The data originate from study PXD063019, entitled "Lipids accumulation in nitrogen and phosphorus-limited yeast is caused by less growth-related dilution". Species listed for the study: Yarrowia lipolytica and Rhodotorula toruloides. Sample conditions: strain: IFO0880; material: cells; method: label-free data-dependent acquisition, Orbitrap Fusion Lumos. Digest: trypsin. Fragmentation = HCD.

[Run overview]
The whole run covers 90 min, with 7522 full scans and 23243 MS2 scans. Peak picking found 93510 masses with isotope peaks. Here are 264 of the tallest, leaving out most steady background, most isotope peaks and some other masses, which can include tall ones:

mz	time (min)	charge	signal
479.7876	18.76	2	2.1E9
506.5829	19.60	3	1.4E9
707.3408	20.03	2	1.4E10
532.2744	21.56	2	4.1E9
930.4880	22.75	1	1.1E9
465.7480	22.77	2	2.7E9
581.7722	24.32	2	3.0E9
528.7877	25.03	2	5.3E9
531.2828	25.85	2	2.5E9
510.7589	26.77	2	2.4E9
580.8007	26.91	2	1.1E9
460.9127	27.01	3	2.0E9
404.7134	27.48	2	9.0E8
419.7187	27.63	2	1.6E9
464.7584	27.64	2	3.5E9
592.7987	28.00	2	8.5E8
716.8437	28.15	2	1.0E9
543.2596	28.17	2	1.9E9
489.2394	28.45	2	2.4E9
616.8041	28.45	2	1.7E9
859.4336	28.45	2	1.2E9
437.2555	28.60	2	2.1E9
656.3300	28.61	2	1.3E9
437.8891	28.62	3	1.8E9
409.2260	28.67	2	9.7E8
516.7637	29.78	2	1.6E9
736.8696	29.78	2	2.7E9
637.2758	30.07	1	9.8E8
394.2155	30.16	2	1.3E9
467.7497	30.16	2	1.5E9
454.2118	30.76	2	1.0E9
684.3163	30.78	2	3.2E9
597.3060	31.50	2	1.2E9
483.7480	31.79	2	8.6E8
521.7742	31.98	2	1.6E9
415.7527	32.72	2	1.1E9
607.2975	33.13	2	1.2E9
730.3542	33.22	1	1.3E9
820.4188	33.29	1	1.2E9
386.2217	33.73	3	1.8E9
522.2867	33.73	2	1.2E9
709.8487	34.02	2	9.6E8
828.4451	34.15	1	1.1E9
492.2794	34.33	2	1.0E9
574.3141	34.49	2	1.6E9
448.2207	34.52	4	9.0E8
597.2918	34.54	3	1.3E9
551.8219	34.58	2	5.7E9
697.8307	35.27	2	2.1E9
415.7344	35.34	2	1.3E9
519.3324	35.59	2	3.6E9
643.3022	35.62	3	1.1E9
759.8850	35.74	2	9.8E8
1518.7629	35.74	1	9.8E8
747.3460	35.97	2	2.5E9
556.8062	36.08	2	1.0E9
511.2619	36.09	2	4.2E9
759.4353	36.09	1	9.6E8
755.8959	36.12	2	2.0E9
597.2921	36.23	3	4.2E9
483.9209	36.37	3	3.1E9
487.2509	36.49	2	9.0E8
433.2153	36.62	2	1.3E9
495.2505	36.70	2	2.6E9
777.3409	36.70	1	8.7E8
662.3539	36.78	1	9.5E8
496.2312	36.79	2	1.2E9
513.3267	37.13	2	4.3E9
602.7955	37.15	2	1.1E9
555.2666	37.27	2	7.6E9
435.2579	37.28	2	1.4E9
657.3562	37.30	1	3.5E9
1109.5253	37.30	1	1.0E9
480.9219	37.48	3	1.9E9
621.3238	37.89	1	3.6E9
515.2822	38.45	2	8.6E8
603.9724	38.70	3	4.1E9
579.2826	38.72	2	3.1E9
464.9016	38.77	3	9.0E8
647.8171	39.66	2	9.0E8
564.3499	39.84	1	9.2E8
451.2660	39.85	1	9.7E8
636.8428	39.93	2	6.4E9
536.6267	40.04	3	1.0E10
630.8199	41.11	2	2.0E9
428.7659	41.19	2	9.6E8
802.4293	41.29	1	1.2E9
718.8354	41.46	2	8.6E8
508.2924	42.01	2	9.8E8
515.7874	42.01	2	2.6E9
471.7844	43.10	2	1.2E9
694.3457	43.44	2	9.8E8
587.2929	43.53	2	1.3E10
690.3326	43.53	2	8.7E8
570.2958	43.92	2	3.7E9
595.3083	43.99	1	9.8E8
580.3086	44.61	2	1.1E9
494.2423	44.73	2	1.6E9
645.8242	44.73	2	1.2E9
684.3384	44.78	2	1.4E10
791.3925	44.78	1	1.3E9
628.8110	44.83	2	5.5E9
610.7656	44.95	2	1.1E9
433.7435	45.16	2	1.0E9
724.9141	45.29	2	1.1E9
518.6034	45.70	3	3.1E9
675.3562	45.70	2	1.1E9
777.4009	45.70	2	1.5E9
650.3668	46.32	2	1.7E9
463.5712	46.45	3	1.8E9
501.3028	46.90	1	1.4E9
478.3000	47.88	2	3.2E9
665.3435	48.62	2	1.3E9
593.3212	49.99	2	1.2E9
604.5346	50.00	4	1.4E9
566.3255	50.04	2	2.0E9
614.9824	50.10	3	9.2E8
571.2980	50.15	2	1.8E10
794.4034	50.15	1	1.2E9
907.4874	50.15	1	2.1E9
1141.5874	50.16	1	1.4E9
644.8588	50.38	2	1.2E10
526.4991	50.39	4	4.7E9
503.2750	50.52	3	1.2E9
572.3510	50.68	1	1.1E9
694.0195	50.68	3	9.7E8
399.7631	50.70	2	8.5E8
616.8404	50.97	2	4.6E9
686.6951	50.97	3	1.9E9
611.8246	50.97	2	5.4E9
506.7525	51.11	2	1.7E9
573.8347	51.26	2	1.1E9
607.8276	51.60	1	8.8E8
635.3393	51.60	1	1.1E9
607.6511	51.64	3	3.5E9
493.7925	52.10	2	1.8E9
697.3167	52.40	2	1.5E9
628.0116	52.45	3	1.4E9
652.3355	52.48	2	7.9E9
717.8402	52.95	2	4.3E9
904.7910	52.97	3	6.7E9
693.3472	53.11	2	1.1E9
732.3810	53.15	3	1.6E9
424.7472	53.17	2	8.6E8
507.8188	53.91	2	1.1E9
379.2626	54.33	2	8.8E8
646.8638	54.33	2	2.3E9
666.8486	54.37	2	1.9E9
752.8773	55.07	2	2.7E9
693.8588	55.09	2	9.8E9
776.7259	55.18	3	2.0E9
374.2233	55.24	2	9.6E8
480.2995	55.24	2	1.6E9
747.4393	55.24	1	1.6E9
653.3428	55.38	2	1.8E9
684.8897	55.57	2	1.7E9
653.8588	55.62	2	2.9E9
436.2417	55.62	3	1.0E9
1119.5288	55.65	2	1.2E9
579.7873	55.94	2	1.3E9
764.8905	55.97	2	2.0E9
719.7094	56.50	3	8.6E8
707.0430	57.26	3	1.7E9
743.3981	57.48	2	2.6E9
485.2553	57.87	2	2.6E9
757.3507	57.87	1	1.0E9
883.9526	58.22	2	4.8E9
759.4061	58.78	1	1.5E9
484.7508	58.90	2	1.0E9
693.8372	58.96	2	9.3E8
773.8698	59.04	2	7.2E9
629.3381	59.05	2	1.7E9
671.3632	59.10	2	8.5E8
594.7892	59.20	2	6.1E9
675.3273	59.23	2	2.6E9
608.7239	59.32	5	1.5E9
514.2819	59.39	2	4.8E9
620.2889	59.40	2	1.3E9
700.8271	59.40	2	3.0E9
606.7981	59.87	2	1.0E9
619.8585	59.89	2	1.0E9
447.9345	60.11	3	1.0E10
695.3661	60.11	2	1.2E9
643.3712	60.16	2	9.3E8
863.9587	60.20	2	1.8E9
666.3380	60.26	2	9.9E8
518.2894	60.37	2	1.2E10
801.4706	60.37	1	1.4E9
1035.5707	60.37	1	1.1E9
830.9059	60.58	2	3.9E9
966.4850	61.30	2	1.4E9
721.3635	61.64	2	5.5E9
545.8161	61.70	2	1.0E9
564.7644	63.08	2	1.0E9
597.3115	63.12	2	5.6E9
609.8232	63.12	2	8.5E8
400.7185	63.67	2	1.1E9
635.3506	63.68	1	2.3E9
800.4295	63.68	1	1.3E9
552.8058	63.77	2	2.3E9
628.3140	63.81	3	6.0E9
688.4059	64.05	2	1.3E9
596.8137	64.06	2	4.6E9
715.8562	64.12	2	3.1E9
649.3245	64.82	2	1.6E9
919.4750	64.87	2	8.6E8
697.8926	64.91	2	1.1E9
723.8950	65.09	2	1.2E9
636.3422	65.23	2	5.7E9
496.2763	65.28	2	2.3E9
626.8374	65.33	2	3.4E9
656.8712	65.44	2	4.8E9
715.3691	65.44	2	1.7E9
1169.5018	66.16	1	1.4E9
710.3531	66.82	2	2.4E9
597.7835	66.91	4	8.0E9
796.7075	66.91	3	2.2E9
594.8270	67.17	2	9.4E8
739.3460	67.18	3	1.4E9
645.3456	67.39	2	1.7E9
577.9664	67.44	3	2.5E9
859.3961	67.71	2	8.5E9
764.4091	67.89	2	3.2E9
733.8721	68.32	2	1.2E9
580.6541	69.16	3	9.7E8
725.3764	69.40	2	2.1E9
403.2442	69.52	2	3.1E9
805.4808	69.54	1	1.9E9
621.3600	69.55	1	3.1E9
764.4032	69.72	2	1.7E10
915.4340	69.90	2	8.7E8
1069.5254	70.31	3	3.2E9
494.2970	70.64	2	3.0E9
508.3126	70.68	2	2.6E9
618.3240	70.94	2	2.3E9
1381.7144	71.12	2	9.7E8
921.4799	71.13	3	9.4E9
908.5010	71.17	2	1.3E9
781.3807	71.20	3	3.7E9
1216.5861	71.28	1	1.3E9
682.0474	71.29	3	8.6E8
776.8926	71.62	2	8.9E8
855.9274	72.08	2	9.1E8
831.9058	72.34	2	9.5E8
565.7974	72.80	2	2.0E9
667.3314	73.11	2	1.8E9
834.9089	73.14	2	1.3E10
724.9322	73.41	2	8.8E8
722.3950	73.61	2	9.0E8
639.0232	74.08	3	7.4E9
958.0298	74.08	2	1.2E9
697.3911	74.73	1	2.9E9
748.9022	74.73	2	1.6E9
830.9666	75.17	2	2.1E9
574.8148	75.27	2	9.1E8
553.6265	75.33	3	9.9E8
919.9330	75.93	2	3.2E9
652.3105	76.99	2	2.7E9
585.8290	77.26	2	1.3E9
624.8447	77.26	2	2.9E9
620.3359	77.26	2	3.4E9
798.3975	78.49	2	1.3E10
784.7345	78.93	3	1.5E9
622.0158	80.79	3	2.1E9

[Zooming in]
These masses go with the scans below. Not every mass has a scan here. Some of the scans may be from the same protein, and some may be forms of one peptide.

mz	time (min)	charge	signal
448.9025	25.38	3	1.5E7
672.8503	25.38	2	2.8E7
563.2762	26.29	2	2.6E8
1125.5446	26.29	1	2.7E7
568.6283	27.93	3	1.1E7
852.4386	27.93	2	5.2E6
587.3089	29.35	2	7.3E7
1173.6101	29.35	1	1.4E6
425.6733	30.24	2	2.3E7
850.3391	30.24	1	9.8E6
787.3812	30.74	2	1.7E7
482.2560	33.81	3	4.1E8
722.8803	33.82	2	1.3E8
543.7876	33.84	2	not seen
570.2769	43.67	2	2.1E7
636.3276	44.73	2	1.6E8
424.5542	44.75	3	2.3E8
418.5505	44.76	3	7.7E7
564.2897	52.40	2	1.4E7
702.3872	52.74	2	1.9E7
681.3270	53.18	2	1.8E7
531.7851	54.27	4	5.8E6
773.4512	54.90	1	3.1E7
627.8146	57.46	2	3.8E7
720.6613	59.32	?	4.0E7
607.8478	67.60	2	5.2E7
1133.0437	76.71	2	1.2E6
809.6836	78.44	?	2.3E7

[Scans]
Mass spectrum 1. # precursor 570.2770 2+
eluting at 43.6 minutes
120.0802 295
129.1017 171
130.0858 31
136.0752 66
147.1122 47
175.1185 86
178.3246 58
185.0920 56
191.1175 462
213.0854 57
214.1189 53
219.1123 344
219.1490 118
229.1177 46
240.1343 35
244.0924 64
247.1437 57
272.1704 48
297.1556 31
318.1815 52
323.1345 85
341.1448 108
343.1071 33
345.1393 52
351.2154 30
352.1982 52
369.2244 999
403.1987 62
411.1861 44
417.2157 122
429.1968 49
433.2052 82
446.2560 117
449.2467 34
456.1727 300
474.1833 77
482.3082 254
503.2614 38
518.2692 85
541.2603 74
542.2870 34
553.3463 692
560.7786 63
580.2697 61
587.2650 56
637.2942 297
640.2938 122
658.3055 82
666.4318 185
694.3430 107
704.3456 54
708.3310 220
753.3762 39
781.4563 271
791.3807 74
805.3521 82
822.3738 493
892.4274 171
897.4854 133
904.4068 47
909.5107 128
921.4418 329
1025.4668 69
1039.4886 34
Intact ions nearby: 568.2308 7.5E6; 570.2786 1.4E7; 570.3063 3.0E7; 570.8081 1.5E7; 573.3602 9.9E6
Proposed sequence: AFVNAGFGNDK
ID confidence: secure
Marked peaks: imm. F at 120.08, y1-18 at 129.10, y1-17 at 130.09, y1 at 147.11, a2 at 191.12, b2 at 219.11, b3 at 318.18, y4 at 433.21, b5 at 503.26, y5 at 580.27, y6 at 637.29, y7 at 708.33, y8-17 at 805.35, y8 at 822.37, y9 at 921.44

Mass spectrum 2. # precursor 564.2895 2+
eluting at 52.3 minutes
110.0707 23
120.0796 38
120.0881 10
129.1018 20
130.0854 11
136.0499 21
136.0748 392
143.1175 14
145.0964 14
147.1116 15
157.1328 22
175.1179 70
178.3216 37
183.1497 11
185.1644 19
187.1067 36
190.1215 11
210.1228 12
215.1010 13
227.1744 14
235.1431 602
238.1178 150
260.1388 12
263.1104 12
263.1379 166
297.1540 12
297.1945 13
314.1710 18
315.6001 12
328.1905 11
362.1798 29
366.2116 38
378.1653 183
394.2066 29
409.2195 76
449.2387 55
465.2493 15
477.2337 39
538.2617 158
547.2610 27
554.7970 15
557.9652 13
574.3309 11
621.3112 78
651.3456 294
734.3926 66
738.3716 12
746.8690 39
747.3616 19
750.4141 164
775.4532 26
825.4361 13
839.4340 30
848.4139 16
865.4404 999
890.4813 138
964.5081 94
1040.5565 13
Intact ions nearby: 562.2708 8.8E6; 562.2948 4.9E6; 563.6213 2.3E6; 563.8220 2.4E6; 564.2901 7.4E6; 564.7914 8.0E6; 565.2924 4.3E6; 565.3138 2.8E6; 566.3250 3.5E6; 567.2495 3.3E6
Proposed sequence: YVDVIEAYR
ID confidence: secure
Marked peaks: imm. Y at 136.07, y1 at 175.12, VD-28 internal at 187.11, VD internal at 215.10, a2 at 235.14, b2 at 263.14, VDV internal at 314.17, b3 at 378.17, y3 at 409.22, a4 at 449.24, b4 at 477.23, y4 at 538.26, y5 at 651.35, y6 at 750.41, y7-17 at 848.41, y7 at 865.44, y8 at 964.51

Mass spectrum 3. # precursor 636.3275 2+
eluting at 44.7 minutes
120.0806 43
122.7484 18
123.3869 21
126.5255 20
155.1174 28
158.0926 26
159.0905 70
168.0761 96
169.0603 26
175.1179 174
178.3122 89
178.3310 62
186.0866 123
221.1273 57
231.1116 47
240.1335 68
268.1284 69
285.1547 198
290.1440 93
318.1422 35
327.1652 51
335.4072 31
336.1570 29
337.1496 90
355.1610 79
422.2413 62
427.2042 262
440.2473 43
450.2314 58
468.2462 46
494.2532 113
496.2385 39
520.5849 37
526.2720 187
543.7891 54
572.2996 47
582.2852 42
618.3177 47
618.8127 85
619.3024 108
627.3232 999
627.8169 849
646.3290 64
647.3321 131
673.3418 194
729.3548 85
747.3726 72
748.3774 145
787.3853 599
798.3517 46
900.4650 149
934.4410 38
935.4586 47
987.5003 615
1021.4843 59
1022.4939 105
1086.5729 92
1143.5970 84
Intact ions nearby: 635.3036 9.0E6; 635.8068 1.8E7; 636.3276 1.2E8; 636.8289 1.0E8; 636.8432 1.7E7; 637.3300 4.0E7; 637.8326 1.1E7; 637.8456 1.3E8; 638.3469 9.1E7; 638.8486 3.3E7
Proposed sequence: QGVSINFVHDR
ID confidence: secure
Marked peaks: imm. F at 120.08, a2 at 158.09, b2-18 at 168.08, b2-17 at 169.06, y1 at 175.12, b2 at 186.09, b3-17 at 268.13, b3 at 285.15, y2 at 290.14, b4-17 at 355.16, y3 at 427.20, b5-17 at 468.25, y8(2+) at 494.25, y4 at 526.27, y9(2+) at 543.79, y10(2+) at 572.30, b6-17 at 582.29, prec-18(2+) at 627.32, prec-17(2+) at 627.82, y5 at 673.34, b7-17 at 729.35, y6 at 787.39, y7 at 900.47, y8 at 987.50, y9 at 1086.57, y10 at 1143.60

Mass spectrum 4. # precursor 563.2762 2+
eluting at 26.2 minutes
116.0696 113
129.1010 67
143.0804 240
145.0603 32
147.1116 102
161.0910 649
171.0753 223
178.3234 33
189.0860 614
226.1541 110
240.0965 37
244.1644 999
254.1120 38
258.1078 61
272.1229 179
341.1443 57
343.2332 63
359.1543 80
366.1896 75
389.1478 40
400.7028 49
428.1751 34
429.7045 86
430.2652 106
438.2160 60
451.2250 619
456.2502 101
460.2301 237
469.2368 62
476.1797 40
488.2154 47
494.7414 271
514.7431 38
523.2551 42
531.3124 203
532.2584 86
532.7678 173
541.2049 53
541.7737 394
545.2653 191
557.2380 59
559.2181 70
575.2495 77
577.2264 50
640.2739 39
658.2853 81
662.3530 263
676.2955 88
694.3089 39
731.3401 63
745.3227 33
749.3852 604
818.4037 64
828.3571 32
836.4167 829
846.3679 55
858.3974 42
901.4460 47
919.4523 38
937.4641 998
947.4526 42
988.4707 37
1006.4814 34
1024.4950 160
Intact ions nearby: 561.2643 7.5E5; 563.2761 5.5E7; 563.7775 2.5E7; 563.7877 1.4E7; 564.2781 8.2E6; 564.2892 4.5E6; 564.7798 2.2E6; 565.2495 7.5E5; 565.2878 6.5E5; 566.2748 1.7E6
Proposed sequence: TSTSSMTSVPK
ID confidence: secure
Marked peaks: y1-18 at 129.10, y1 at 147.11, a2 at 161.09, b2-18 at 171.08, b2 at 189.09, y2-18 at 226.15, y2 at 244.16, b3-18 at 272.12, y3 at 343.23, b4-18 at 359.15, y7-18(2+) at 366.19, y4 at 430.27, y9-18(2+) at 460.23, y9(2+) at 469.24, y5 at 531.31, b6-18 at 577.23, y6 at 662.35, y7 at 749.39, y8-18 at 818.40, y8 at 836.42, y9-18 at 919.45, y9 at 937.46, y10-18 at 1006.48, y10 at 1024.50

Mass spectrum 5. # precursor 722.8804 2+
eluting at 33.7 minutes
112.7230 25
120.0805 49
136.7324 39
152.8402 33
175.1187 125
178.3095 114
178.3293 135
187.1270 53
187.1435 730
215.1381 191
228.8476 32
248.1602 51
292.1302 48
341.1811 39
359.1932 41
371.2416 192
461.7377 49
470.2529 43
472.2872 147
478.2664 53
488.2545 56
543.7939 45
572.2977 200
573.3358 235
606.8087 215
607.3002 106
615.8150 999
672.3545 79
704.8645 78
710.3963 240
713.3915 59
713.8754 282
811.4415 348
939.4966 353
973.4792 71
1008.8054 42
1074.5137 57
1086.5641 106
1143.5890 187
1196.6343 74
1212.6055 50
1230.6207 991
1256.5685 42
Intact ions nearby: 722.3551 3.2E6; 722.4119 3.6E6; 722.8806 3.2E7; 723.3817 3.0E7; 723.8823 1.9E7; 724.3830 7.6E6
Proposed sequence: TISGFQTHTTPVR
ID confidence: secure
Marked peaks: imm. F at 120.08, y1 at 175.12, a2 at 187.14, b2 at 215.14, SGF internal at 292.13, b4-18 at 341.18, b4 at 359.19, y3 at 371.24, y8-17(2+) at 461.74, y8(2+) at 470.25, y4 at 472.29, b5-18 at 488.25, y9(2+) at 543.79, y10(2+) at 572.30, y5 at 573.34, y11-18(2+) at 606.81, y11-17(2+) at 607.30, y11(2+) at 615.82, y12(2+) at 672.35, y6 at 710.40, prec-18(2+) at 713.88, y7 at 811.44, y8 at 939.50, b9 at 973.48, b10 at 1074.51, y9 at 1086.56, y10 at 1143.59, y11-18 at 1212.61, y11 at 1230.62

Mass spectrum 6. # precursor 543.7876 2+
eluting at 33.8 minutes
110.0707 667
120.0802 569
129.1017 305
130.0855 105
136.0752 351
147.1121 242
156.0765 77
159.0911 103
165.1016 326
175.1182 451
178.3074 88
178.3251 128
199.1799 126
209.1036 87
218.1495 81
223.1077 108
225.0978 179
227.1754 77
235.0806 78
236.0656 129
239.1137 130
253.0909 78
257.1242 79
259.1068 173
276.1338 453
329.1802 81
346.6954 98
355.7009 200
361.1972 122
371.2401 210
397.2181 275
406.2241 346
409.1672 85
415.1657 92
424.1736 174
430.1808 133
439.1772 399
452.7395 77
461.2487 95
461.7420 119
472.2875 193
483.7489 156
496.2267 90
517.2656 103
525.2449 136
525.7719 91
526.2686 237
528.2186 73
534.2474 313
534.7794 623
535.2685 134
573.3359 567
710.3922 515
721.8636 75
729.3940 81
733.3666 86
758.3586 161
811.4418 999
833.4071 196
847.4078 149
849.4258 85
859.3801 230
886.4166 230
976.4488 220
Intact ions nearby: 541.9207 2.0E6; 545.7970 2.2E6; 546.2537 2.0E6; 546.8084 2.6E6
Against scan 5, the neutral mass is about 358.19 Da lighter. The peaks in common include that scan's y1, y3, y4, y5, y6 and y7.
Proposed sequence: FQTHTTPVR
ID confidence: secure
Marked peaks: imm. H at 110.07, imm. F at 120.08, y1 at 175.12, TH internal at 239.11, b2-17 at 259.11, b2 at 276.13, y6-18(2+) at 346.70, y6(2+) at 355.70, y3 at 371.24, y7-18(2+) at 397.22, y7(2+) at 406.22, y8-18(2+) at 461.25, y8-17(2+) at 461.74, y4 at 472.29, b4-18 at 496.23, prec-18(2+) at 534.78, y5 at 573.34, y6 at 710.39, y7 at 811.44

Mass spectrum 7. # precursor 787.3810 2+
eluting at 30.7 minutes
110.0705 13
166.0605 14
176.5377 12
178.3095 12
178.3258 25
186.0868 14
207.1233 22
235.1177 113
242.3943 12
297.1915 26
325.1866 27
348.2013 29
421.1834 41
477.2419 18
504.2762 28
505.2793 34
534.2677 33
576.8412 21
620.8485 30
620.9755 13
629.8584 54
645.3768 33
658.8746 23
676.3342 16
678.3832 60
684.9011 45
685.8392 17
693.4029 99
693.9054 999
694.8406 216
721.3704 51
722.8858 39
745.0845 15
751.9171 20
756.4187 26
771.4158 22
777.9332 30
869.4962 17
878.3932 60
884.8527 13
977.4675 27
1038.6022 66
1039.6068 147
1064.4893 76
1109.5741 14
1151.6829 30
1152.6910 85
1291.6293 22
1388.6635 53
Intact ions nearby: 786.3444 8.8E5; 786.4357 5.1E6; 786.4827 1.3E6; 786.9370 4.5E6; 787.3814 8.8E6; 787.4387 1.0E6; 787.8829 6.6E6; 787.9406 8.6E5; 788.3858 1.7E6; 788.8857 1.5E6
Proposed sequence: GQPGGLSVSDAQSQSR
ID confidence: probable
Marked peaks: b2 at 186.09, y4 at 477.24, y6 at 676.33, y14-18(2+) at 685.84, y14(2+) at 694.84, y8 at 878.39, y9 at 977.47, y10 at 1064.49, y13 at 1291.63, y14 at 1388.66

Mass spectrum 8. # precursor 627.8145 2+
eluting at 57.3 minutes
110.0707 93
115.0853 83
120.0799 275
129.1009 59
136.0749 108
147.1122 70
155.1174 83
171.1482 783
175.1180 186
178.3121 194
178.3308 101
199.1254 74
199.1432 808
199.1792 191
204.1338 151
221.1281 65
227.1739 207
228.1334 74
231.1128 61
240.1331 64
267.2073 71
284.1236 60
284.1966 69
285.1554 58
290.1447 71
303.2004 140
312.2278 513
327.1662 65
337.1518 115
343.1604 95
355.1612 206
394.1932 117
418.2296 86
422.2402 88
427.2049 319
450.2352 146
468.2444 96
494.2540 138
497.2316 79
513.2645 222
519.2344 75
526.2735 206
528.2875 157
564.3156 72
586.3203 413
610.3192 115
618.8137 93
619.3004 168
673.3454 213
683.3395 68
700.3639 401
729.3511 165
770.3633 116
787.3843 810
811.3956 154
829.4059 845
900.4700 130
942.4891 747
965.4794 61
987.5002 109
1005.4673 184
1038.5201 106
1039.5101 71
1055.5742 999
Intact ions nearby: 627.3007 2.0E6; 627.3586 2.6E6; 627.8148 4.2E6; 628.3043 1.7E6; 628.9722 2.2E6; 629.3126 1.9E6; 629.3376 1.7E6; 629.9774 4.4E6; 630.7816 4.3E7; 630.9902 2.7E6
Relative to scan 3, this peptide measures about 17.03 Da lighter. The peaks in common include that scan's y2, y3, y4, y5, y6, y7, y8 and y8(2+).
Proposed sequence: [Gln->pyro-Glu]-QGVSINFVHDR
ID confidence: secure
Marked peaks: imm. H at 110.07, imm. F at 120.08, y1 at 175.12, a3 at 240.13, y2 at 290.14, a4 at 327.17, b4-18 at 337.15, b4 at 355.16, y6(2+) at 394.19, y3 at 427.20, b5-18 at 450.24, b5 at 468.24, y8(2+) at 494.25, y4 at 526.27, prec-18(2+) at 618.81, prec-17(2+) at 619.30, y5 at 673.35, b7 at 729.35, y6-17 at 770.36, y6 at 787.38, b8-17 at 811.40, y7 at 900.47, b9 at 965.48, y8 at 987.50

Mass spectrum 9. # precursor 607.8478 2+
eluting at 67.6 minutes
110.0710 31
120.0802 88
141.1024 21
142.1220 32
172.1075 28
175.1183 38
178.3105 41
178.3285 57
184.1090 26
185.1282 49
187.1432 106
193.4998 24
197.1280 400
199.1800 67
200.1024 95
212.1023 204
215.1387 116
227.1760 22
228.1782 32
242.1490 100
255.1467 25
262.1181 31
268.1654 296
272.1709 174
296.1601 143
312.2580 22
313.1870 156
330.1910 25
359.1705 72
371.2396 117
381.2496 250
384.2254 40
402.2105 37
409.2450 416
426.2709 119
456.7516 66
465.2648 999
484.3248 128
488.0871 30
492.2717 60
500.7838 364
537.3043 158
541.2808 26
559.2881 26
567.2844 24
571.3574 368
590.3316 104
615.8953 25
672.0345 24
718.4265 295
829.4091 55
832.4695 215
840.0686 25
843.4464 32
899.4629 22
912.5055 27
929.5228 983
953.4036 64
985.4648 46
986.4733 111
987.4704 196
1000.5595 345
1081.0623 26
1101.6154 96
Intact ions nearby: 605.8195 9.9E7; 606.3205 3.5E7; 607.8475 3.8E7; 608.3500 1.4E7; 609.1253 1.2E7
Proposed sequence: LTAPNFSLVPR
ID confidence: uncertain
Close rivals: LTAPNFSIVPR - uncertain
Marked peaks (best match): imm. F at 120.08, y1 at 175.12, PN-28 internal at 184.11, a2 at 187.14, b2-18 at 197.13, PN internal at 212.10, b2 at 215.14, y2-17 at 255.15, NF internal at 262.12, b3-18 at 268.17, y2 at 272.17, PNF internal at 359.17, y3 at 371.24, y8-17(2+) at 456.75, y8(2+) at 465.26, y4 at 484.32, y9-17(2+) at 492.27, y9(2+) at 500.78, PNFSL internal at 559.29, y5 at 571.36, y6 at 718.43, y7 at 832.47, y8 at 929.52, y9 at 1000.56, y10 at 1101.62

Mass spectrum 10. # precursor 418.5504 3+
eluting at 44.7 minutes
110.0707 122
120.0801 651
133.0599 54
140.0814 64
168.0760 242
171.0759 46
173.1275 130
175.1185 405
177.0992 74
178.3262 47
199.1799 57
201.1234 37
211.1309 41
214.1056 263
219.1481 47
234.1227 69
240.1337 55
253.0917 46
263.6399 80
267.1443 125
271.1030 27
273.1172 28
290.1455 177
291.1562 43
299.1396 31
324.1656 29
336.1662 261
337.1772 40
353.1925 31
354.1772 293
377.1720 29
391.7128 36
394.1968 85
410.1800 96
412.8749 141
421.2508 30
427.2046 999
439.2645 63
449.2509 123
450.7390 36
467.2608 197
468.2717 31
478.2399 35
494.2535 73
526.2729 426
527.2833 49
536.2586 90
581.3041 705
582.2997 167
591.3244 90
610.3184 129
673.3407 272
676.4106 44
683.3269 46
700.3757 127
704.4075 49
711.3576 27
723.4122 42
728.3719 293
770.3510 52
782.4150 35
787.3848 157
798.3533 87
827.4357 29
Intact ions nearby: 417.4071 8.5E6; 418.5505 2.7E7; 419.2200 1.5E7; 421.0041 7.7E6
Proposed sequence: QGVS[Dehydrated]INFVHDR
ID confidence: outside chance
Marked peaks: imm. H at 110.07, imm. F at 120.08, b2-18 at 168.08, y1 at 175.12, y3(2+) at 214.11, HD internal at 253.09, y4(2+) at 263.64, b3-18 at 267.14, y2-17 at 273.12, y2 at 290.15, b4-18 at 336.17, y5(2+) at 337.18, b4 at 354.18, y6(2+) at 394.20, y3-17 at 410.18, prec-17(3+) at 412.87, y3 at 427.20, a5 at 439.26, b5-18 at 449.25, y7(2+) at 450.74, b5 at 467.26, y4 at 526.27, b6 at 581.30, y5 at 673.34, a7 at 700.38, b7 at 728.37, y6-17 at 770.35, y6 at 787.38, b8 at 827.44

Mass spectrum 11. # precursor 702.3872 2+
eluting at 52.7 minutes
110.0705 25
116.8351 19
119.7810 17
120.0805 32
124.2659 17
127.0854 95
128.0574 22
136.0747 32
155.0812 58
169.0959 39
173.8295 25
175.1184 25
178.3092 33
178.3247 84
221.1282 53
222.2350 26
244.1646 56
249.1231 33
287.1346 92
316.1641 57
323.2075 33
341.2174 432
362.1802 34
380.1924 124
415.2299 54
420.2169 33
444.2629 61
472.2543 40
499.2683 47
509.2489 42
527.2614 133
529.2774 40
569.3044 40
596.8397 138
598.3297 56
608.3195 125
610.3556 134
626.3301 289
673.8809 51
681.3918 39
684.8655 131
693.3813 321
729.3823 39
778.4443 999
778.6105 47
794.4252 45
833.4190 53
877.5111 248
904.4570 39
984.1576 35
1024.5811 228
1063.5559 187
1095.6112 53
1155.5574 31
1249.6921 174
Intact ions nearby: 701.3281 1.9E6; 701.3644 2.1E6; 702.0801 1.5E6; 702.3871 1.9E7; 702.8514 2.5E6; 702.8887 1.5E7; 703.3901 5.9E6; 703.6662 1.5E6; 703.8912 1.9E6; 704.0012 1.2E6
Proposed sequence: GPGPAFVPAPTAPPK
ID confidence: secure
Marked peaks: imm. F at 120.08, a2 at 127.09, b2 at 155.08, PA internal at 169.10, y2 at 244.16, PAF internal at 316.16, y3-18 at 323.21, y3 at 341.22, b5-18 at 362.18, b5 at 380.19, PAFV internal at 415.23, a6 at 499.27, b6-18 at 509.25, b6 at 527.26, PGPAFV internal at 569.30, y12(2+) at 596.84, a7 at 598.33, b7-18 at 608.32, y6 at 610.36, b7 at 626.33, y14(2+) at 673.88, y7 at 681.39, prec-18(2+) at 693.38, y8 at 778.44, b9 at 794.43, y9 at 877.51, y10 at 1024.58, b12 at 1063.56, y11 at 1095.61, y13 at 1249.69

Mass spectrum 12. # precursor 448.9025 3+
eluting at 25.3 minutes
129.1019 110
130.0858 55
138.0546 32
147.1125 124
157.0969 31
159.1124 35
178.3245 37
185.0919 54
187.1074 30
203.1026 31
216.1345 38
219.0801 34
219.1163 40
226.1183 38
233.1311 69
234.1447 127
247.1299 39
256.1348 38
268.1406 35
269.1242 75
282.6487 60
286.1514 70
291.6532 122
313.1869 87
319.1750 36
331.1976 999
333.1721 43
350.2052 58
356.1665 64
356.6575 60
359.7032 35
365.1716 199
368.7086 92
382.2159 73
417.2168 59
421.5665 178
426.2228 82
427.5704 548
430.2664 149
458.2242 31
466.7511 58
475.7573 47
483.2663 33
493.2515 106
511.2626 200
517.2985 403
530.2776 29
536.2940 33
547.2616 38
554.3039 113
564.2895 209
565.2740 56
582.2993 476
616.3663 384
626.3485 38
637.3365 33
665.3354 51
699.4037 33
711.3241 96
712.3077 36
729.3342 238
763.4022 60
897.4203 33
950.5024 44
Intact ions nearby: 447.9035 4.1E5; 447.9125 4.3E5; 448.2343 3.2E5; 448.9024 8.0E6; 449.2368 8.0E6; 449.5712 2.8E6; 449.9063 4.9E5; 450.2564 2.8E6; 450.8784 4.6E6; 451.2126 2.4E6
Proposed sequence: ERPQAM[Oxidation]VSVPSK
ID confidence: secure
Marked peaks: y1-18 at 129.10, y1-17 at 130.09, y1 at 147.11, y3-18(2+) at 157.10, VS-28 internal at 159.11, PS internal at 185.09, VS internal at 187.11, y2-18 at 216.13, AM[Oxidation] internal at 219.08, PQ internal at 226.12, y2 at 234.14, b4-18(2+) at 247.13, b4(2+) at 256.13, b2-18 at 268.14, b2-17 at 269.12, b5-18(2+) at 282.65, b2 at 286.15, b5(2+) at 291.65, y3-18 at 313.19, y3 at 331.20, b6-18(2+) at 356.17, b6-17(2+) at 356.66, b6(2+) at 365.17, prec-64(3+) at 427.57, y4 at 430.27, b8(2+) at 458.22, a4 at 483.27, b4-18 at 493.25, b4 at 511.26, y5 at 517.30, y10(2+) at 530.28, a5 at 554.30, b5-18 at 564.29, b5-17 at 565.27, b5 at 582.30, y6 at 616.37, b6-64 at 665.34, y7-64 at 699.40, b6-18 at 711.32, b6-17 at 712.31, b6 at 729.33, y7 at 763.40, b8-18 at 897.42, b9-64 at 950.50

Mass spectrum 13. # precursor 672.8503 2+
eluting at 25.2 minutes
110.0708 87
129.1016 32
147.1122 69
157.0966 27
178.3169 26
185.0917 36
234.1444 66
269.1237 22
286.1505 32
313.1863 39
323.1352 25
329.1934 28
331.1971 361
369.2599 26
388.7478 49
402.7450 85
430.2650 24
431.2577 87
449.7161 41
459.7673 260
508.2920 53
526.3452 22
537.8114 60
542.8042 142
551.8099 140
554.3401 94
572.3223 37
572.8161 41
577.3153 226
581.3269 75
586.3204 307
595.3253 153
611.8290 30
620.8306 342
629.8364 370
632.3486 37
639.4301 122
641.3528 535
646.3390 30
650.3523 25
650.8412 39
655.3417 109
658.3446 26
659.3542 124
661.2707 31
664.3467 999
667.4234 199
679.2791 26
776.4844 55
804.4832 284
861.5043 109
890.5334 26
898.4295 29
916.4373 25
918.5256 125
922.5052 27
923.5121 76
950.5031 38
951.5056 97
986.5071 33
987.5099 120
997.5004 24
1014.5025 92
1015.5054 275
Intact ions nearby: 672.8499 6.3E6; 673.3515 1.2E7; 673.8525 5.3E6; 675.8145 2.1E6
The same neutral mass as scan 12, in a different charge state and at about the same time. Shared peaks include that scan's b2, y1, y2, y3 and y4.
Proposed sequence: ERPQAM[Oxidation]VSVPSK
ID confidence: probable
Marked peaks: y1-18 at 129.10, y1 at 147.11, y2 at 234.14, b2-17 at 269.12, b2 at 286.15, y3-18 at 313.19, y3 at 331.20, y4 at 430.27, b9-64 at 950.50, a9 at 986.51, b9 at 1014.50

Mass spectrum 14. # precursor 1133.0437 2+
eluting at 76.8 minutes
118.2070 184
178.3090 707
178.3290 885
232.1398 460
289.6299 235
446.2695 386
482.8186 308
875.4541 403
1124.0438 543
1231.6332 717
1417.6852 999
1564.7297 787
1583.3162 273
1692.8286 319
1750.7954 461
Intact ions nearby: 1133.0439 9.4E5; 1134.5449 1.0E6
Proposed sequence: GMLGGVGEFGEVEQDNSLTIGR
ID confidence: probable
Marked peaks: y2 at 232.14, y4 at 446.27, y8 at 875.45, prec-18(2+) at 1124.04, y11 at 1231.63, y13 at 1417.69, y16 at 1750.80

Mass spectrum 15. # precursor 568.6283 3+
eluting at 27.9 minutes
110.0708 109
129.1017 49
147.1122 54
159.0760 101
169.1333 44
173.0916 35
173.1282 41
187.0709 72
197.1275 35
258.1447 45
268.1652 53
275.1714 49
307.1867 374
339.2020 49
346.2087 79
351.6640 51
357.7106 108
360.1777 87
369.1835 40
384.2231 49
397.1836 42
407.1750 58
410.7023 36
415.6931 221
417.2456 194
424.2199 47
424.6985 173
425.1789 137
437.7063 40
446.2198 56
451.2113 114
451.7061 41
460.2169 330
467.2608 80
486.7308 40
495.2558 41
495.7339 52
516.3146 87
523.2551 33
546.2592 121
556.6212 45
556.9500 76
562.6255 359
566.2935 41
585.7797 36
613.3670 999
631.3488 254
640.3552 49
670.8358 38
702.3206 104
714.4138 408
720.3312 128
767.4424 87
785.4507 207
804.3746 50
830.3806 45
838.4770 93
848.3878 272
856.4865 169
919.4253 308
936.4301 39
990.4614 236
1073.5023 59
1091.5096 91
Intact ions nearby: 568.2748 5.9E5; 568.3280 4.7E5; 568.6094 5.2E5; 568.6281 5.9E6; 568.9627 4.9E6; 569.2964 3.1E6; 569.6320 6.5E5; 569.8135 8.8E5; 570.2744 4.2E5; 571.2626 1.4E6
Proposed sequence: DATHPPTQAATPVAAQK
ID confidence: secure
Marked peaks: imm. H at 110.07, y1-18 at 129.10, y1 at 147.11, a2 at 159.08, PV-28 internal at 169.13, AT internal at 173.09, b2 at 187.07, PV internal at 197.13, y2-17 at 258.14, PVA internal at 268.17, y2 at 275.17, y6(2+) at 307.19, PVAA internal at 339.20, y3 at 346.21, b7-18(2+) at 351.66, y7(2+) at 357.71, y8-18(2+) at 384.22, a4 at 397.18, b8-18(2+) at 415.69, y4 at 417.25, PPTQ internal at 424.22, b8(2+) at 424.70, b4 at 425.18, b9-18(2+) at 451.21, b9-17(2+) at 451.71, b9(2+) at 460.22, PVAAQ internal at 467.26, b10-18(2+) at 486.73, PPTQA internal at 495.26, b10(2+) at 495.73, y5 at 516.31, b11(2+) at 546.26, prec-18(3+) at 562.63, PPTQAA internal at 566.29, b12-18(2+) at 585.78, y6 at 613.37, y13-18(2+) at 631.35, y13(2+) at 640.36, b14-18(2+) at 670.84, b7-18 at 702.32, y7 at 714.41, b7 at 720.33, y8-18 at 767.44, y8 at 785.45, b8-18 at 830.38, y9-18 at 838.48, b8 at 848.39, y9 at 856.49, b9 at 919.43, b10 at 990.46, b11-18 at 1073.50, b11 at 1091.51

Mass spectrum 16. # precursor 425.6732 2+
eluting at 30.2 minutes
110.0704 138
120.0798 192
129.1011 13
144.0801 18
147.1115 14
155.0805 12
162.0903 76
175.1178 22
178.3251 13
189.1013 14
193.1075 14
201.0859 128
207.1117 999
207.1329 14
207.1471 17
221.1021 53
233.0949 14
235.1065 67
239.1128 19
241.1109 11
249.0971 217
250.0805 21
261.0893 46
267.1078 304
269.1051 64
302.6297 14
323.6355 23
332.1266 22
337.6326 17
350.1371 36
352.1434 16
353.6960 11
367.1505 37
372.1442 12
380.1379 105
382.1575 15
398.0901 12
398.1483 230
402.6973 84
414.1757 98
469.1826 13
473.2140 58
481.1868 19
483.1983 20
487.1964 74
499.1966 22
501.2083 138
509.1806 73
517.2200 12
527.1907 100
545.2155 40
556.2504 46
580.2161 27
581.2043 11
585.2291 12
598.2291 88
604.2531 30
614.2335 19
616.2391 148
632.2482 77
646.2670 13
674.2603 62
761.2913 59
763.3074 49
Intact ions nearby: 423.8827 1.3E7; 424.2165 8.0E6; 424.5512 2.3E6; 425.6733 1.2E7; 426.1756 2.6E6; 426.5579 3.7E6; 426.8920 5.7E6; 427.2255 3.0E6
Proposed sequence: SFEHMEA
ID confidence: secure
Marked peaks: imm. H at 110.07, imm. F at 120.08, y2-18 at 201.09, a2 at 207.11, ME-28 internal at 233.09, b2 at 235.11, EH-28 internal at 239.11, HM-28 internal at 241.11, EH-18 internal at 249.10, ME internal at 261.09, EH internal at 267.11, HM internal at 269.11, y3-18 at 332.13, y3 at 350.14, b6-18(2+) at 372.14, EHM-18 internal at 380.14, y6(2+) at 382.16, EHM internal at 398.15, FEH internal at 414.18, y4-18 at 469.18, a4 at 473.21, b4-18 at 483.20, y4 at 487.20, b4 at 501.21, EHME internal at 527.19, FEHM internal at 545.22, y5-18 at 598.23, a5 at 604.25, b5-18 at 614.23, y5 at 616.24, b5 at 632.25, b6 at 761.29, y6 at 763.31

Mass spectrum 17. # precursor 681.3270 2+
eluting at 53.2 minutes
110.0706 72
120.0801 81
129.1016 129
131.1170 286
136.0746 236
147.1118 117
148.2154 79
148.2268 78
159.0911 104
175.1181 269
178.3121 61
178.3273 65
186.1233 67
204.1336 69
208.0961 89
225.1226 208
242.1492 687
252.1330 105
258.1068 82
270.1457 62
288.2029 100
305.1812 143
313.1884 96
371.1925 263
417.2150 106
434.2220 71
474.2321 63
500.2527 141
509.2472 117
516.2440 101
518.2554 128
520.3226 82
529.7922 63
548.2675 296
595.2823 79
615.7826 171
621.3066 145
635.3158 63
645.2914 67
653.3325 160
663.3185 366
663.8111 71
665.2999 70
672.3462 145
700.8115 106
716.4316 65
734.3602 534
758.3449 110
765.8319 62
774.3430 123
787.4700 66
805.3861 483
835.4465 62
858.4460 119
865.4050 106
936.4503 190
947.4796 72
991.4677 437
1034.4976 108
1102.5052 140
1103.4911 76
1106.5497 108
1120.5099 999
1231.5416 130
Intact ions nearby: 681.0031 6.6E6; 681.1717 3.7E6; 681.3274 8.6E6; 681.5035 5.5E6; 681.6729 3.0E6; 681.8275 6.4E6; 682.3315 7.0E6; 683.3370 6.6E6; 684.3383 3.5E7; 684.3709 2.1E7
Proposed sequence: LQEWAWNETGK
ID confidence: secure
Marked peaks: y1-18 at 129.10, y1 at 147.11, imm. W at 159.09, y2-18 at 186.12, y2 at 204.13, b2-17 at 225.12, b2 at 242.15, QE internal at 258.11, y3 at 305.18, b3 at 371.19, y4 at 434.22, y5 at 548.27, y10-18(2+) at 615.78, y6 at 734.36, y7 at 805.39, y8 at 991.47, y9-18 at 1102.51, y9-17 at 1103.49, y9 at 1120.51, y10-17 at 1231.54

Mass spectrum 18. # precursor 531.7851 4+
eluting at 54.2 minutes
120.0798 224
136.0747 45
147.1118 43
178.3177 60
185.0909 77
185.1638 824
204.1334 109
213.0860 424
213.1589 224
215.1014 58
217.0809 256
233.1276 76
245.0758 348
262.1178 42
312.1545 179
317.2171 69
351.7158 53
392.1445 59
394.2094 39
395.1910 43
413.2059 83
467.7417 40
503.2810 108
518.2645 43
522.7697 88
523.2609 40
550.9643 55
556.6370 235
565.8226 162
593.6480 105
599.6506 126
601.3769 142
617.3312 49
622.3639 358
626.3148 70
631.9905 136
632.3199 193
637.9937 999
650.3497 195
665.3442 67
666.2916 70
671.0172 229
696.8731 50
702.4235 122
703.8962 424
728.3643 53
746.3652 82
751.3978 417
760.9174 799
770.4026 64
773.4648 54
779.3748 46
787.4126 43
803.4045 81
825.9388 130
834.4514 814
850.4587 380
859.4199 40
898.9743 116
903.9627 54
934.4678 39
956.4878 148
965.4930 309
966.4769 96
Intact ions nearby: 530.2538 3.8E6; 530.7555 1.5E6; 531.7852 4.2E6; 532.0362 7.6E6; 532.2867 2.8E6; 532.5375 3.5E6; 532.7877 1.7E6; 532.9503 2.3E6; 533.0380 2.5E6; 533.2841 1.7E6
Proposed sequence: LVDEFNYIRSNATGQLRK
ID confidence: secure
Marked peaks: imm. F at 120.08, imm. Y at 136.07, y1 at 147.11, a2 at 185.16, b2 at 213.16, VD internal at 215.10, DE-28 internal at 217.08, DE internal at 245.08, FN internal at 262.12, y6(2+) at 351.72, DEF internal at 392.14, y14(3+) at 556.64, y10(2+) at 565.82, y15(3+) at 599.65, y5 at 601.38, y11(2+) at 622.36, y16(3+) at 637.99, y17(3+) at 671.02, y6 at 702.42, y12(2+) at 703.90, y13(2+) at 760.92, y7 at 773.46, y14-17(2+) at 825.94, y14(2+) at 834.45, y15(2+) at 898.97, y16(2+) at 956.49

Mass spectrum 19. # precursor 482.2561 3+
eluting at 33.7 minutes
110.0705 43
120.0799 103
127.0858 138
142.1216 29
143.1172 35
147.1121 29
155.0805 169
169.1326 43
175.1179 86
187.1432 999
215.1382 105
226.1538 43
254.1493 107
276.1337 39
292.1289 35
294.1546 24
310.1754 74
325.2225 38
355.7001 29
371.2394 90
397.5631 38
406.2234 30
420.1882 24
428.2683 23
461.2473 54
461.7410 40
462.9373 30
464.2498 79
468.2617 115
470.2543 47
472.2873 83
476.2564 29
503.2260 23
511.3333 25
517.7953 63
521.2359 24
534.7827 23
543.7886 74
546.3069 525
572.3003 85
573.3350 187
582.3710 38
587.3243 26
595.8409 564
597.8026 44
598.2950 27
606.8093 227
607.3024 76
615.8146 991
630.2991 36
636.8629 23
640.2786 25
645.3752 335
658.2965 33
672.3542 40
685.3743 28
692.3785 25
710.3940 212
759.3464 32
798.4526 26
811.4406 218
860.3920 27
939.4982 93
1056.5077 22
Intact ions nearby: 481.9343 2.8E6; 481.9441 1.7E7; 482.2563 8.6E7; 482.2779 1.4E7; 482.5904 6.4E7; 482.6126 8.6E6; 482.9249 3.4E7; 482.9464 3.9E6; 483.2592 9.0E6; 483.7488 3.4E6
Same neutral mass as scan 5, in a different charge state and at about the same time. The peaks in common include scan 5's y6, y7, y8, y8(2+), y9(2+), y10(2+), y11(2+) and y12(2+).
Proposed sequence: TISGFQTHTTPVR
ID confidence: secure
Marked peaks: imm. H at 110.07, imm. F at 120.08, y1 at 175.12, a2 at 187.14, b2 at 215.14, FQ internal at 276.13, SGF internal at 292.13, y6(2+) at 355.70, y3 at 371.24, y7(2+) at 406.22, SGFQ internal at 420.19, y8-18(2+) at 461.25, y8-17(2+) at 461.74, y8(2+) at 470.25, y4 at 472.29, prec-18(3+) at 476.26, y9-18(2+) at 534.78, y9(2+) at 543.79, y10(2+) at 572.30, y5 at 573.34, y11-18(2+) at 606.81, y11-17(2+) at 607.30, y11(2+) at 615.81, y12(2+) at 672.35, y6-18 at 692.38, y6 at 710.39, y7 at 811.44, y8 at 939.50, b10-18 at 1056.51

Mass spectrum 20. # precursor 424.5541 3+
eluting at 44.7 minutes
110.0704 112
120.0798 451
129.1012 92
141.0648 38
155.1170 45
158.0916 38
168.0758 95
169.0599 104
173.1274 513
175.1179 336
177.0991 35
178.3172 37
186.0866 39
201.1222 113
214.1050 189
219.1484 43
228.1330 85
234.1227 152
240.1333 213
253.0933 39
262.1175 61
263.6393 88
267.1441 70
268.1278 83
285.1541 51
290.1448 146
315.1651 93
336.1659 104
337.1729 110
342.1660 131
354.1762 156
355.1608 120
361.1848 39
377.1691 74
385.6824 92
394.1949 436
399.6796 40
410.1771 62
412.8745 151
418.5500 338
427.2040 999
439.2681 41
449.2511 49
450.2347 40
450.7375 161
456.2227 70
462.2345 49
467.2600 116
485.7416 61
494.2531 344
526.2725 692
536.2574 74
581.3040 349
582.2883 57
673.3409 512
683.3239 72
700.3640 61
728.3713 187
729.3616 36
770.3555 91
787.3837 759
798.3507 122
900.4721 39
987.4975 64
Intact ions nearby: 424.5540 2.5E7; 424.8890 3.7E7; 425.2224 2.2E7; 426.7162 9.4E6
Same neutral mass as scan 3, in a different charge state and at about the same time. Shared peaks include scan 3's y2, y3, y4, y5, y6, y7, y8 and y8(2+).
Proposed sequence: QGVSINFVHDR
ID confidence: secure
Marked peaks: imm. H at 110.07, imm. F at 120.08, a2 at 158.09, b2-18 at 168.08, b2-17 at 169.06, SI-28 internal at 173.13, y1 at 175.12, b2 at 186.09, SI internal at 201.12, y3(2+) at 214.11, IN internal at 228.13, NF-28 internal at 234.12, HD internal at 253.09, NF internal at 262.12, y4(2+) at 263.64, b3-18 at 267.14, b3-17 at 268.13, b3 at 285.15, y2 at 290.14, SIN internal at 315.17, y5(2+) at 337.17, b4-18 at 354.18, b4-17 at 355.16, NFV internal at 361.18, y6-17(2+) at 385.68, y6(2+) at 394.19, y3-17 at 410.18, prec-18(3+) at 418.55, y3 at 427.20, y7(2+) at 450.74, SINF internal at 462.23, b5-18 at 467.26, y8-17(2+) at 485.74, y8(2+) at 494.25, y4 at 526.27, b6-18 at 581.30, b6-17 at 582.29, y5 at 673.34, b7-18 at 728.37, b7-17 at 729.36, y6-17 at 770.36, y6 at 787.38, y7 at 900.47, y8 at 987.50

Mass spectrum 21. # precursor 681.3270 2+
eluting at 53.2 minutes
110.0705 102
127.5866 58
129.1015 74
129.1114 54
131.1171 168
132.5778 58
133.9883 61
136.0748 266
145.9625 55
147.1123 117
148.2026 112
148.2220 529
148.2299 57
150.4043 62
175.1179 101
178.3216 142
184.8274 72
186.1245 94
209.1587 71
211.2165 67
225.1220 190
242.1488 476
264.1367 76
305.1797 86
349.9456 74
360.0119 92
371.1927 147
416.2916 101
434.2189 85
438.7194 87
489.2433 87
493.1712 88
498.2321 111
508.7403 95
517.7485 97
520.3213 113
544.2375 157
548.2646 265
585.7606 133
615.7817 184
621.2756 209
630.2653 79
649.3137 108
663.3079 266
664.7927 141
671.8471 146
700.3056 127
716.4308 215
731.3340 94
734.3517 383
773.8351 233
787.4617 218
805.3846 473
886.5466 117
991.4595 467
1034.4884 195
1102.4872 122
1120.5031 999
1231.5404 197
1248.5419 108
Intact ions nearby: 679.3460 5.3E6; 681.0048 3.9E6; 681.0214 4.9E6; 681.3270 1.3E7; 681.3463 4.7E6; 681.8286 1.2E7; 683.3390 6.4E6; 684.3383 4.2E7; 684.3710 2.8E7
The same precursor as scan 17 and at about the same time. The peaks in common include that scan's y1, y3, y4, y5, y6, y7, y8 and y9.
Proposed sequence: LQEWAWNETGK
ID confidence: secure
Marked peaks: y1-18 at 129.10, y1 at 147.11, y2-18 at 186.12, b2-17 at 225.12, b2 at 242.15, y3 at 305.18, b3 at 371.19, y4 at 434.22, y5 at 548.26, y10-18(2+) at 615.78, y6 at 734.35, y7 at 805.38, y8 at 991.46, y9-18 at 1102.49, y9 at 1120.50, y10-17 at 1231.54, y10 at 1248.54

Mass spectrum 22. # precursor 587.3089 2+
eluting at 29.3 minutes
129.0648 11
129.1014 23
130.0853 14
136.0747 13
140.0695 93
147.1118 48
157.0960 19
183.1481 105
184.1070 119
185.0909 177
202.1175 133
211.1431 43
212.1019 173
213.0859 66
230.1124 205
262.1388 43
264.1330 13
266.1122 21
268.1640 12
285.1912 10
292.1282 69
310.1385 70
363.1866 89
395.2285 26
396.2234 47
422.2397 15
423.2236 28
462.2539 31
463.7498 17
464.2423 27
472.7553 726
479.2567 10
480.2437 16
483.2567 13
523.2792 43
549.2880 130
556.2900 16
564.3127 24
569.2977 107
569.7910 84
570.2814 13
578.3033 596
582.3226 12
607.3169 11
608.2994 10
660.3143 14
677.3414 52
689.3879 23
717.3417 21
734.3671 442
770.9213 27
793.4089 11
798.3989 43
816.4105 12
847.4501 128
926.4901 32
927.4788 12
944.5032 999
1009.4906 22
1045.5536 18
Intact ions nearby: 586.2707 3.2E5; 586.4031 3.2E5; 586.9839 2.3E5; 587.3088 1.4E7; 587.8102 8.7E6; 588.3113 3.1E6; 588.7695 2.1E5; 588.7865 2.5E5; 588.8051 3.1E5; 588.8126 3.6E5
Proposed sequence: QTPLGQSVTDK
ID confidence: secure
Marked peaks: y1-18 at 129.10, y1-17 at 130.09, y1 at 147.11, PL-28 internal at 183.15, a2 at 202.12, PL internal at 211.14, b2-18 at 212.10, b2-17 at 213.09, b2 at 230.11, y2 at 262.14, PLG internal at 268.16, b3-17 at 310.14, y3 at 363.19, PLGQ internal at 396.22, b4-18 at 422.24, b4-17 at 423.22, y4 at 462.25, y9-18(2+) at 463.75, y9-17(2+) at 464.24, y9(2+) at 472.76, b5-18 at 479.26, b5-17 at 480.24, PLGQS internal at 483.26, y10(2+) at 523.28, y5 at 549.29, prec-18(2+) at 578.30, PLGQSV internal at 582.32, b6-18 at 607.32, b6-17 at 608.30, y6-17 at 660.31, y6 at 677.34, y7-17 at 717.34, y7 at 734.37, y8 at 847.45, y9-18 at 926.49, y9-17 at 927.48, y9 at 944.50, b10-18 at 1009.49, y10 at 1045.55

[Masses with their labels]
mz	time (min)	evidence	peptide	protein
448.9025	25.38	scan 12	ERPQAM[Oxidation]VSVPSK	26S proteasome regulatory subunit RPN1 (A0A0K3CM27)
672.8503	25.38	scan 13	ERPQAM[Oxidation]VSVPSK	26S proteasome regulatory subunit RPN1 (A0A0K3CM27)
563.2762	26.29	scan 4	TSTSSMTSVPK	26S proteasome regulatory subunit RPN1 (A0A0K3CM27)
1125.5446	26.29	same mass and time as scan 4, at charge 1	TSTSSMTSVPK	26S proteasome regulatory subunit RPN1 (A0A0K3CM27)
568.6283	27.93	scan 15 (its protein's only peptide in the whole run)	DATHPPTQAATPVAAQK	BY PROTMAP: gi|472585244|gb|EMS22810.1| peptidase cysteine/serine, trypsin-like protein [Rhodosporidium toruloides NP11] gi|647399986|emb|CDR45032.1| RHTO0S10e04324g1_1 [Rhodosporidium toruloides] (A0A0K3CG03) (rests on one peptide)
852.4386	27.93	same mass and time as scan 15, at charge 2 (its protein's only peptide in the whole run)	DATHPPTQAATPVAAQK	BY PROTMAP: gi|472585244|gb|EMS22810.1| peptidase cysteine/serine, trypsin-like protein [Rhodosporidium toruloides NP11] gi|647399986|emb|CDR45032.1| RHTO0S10e04324g1_1 [Rhodosporidium toruloides] (A0A0K3CG03) (rests on one peptide)
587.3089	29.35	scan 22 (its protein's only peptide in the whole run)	QTPLGQSVTDK	BY PROTMAP: gi|472587676|gb|EMS25172.1| acetoacetate-CoA synthase [Rhodosporidium toruloides NP11] gi|647398732|emb|CDR42925.1| RHTO0S07e05556g1_1 [Rhodosporidium toruloides] (A0A0K3CH44) (rests on one peptide)
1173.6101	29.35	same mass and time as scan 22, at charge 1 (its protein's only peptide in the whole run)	QTPLGQSVTDK	BY PROTMAP: gi|472587676|gb|EMS25172.1| acetoacetate-CoA synthase [Rhodosporidium toruloides NP11] gi|647398732|emb|CDR42925.1| RHTO0S07e05556g1_1 [Rhodosporidium toruloides] (A0A0K3CH44) (rests on one peptide)
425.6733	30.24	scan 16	SFEHMEA	RNA helicase (A0A061AER2)
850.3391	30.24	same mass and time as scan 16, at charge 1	SFEHMEA	RNA helicase (A0A061AER2)
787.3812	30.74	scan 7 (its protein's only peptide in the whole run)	GQPGGLSVSDAQSQSR	FGENESH: predicted gene_1.494 protein (A0A0K3C729) (rests on one peptide)
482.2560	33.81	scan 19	TISGFQTHTTPVR	26S proteasome regulatory subunit RPN1 (A0A0K3CM27)
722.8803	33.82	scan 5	TISGFQTHTTPVR	26S proteasome regulatory subunit RPN1 (A0A0K3CM27)
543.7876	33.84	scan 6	FQTHTTPVR	26S proteasome regulatory subunit RPN1 (A0A0K3CM27)
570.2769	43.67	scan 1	AFVNAGFGNDK	26S proteasome regulatory subunit RPN1 (A0A0K3CM27)
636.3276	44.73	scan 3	QGVSINFVHDR	RNA helicase (A0A061AER2)
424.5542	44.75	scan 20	QGVSINFVHDR	RNA helicase (A0A061AER2)
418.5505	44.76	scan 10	QGVS[Dehydrated]INFVHDR (only a guess)	RNA helicase (A0A061AER2), if the peptide is right
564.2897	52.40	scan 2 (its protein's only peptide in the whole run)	YVDVIEAYR	BY PROTMAP: gi|647399027|emb|CDR43391.1| RHTO0S08e01288g1_1 [Rhodosporidium toruloides] (A0A0K3CEB5) (rests on one peptide)
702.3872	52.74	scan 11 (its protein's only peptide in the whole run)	GPGPAFVPAPTAPPK	Uncharacterized protein (A0A0K3CAG7) (rests on one peptide)
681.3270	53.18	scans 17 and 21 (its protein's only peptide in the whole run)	LQEWAWNETGK	Proteophosphoglycan ppg4 (A0A2S9ZY70) (rests on one peptide)
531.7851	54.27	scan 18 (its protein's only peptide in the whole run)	LVDEFNYIRSNATGQLRK	V-type proton ATPase subunit (A0A511KLU2) (rests on one peptide)
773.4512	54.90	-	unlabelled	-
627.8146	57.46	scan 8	[Gln->pyro-Glu]-QGVSINFVHDR	RNA helicase (A0A061AER2)
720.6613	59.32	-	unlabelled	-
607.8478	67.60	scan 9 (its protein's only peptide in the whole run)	LTAPNFSLVPR (I or L uncertain)	RHTO0S23e01222g1_1 (A0A061BMC8) (rests on one peptide)
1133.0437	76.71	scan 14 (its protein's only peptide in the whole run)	GMLGGVGEFGEVEQDNSLTIGR	WD40-repeat-containing domain protein (A0A0K3CFP0) (rests on one peptide)
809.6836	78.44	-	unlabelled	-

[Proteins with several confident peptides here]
- Scans 1, 4, 5, 6, 12, 13 and 19: 5 peptides of 26S proteasome regulatory subunit RPN1 (FGENESH: predicted gene_10.198, A0A0K3CM27). These scans cover residues 7-18, 84-94, 418-428 and 883-895 of its 940 residues.
- Scans 3, 8, 16 and 20: 2 peptides of RNA helicase (RHTO0S_01e13058g, A0A061AER2). These scans cover residues 428-438 and 440-446 of its 476 residues. Scan 10 may belong here too.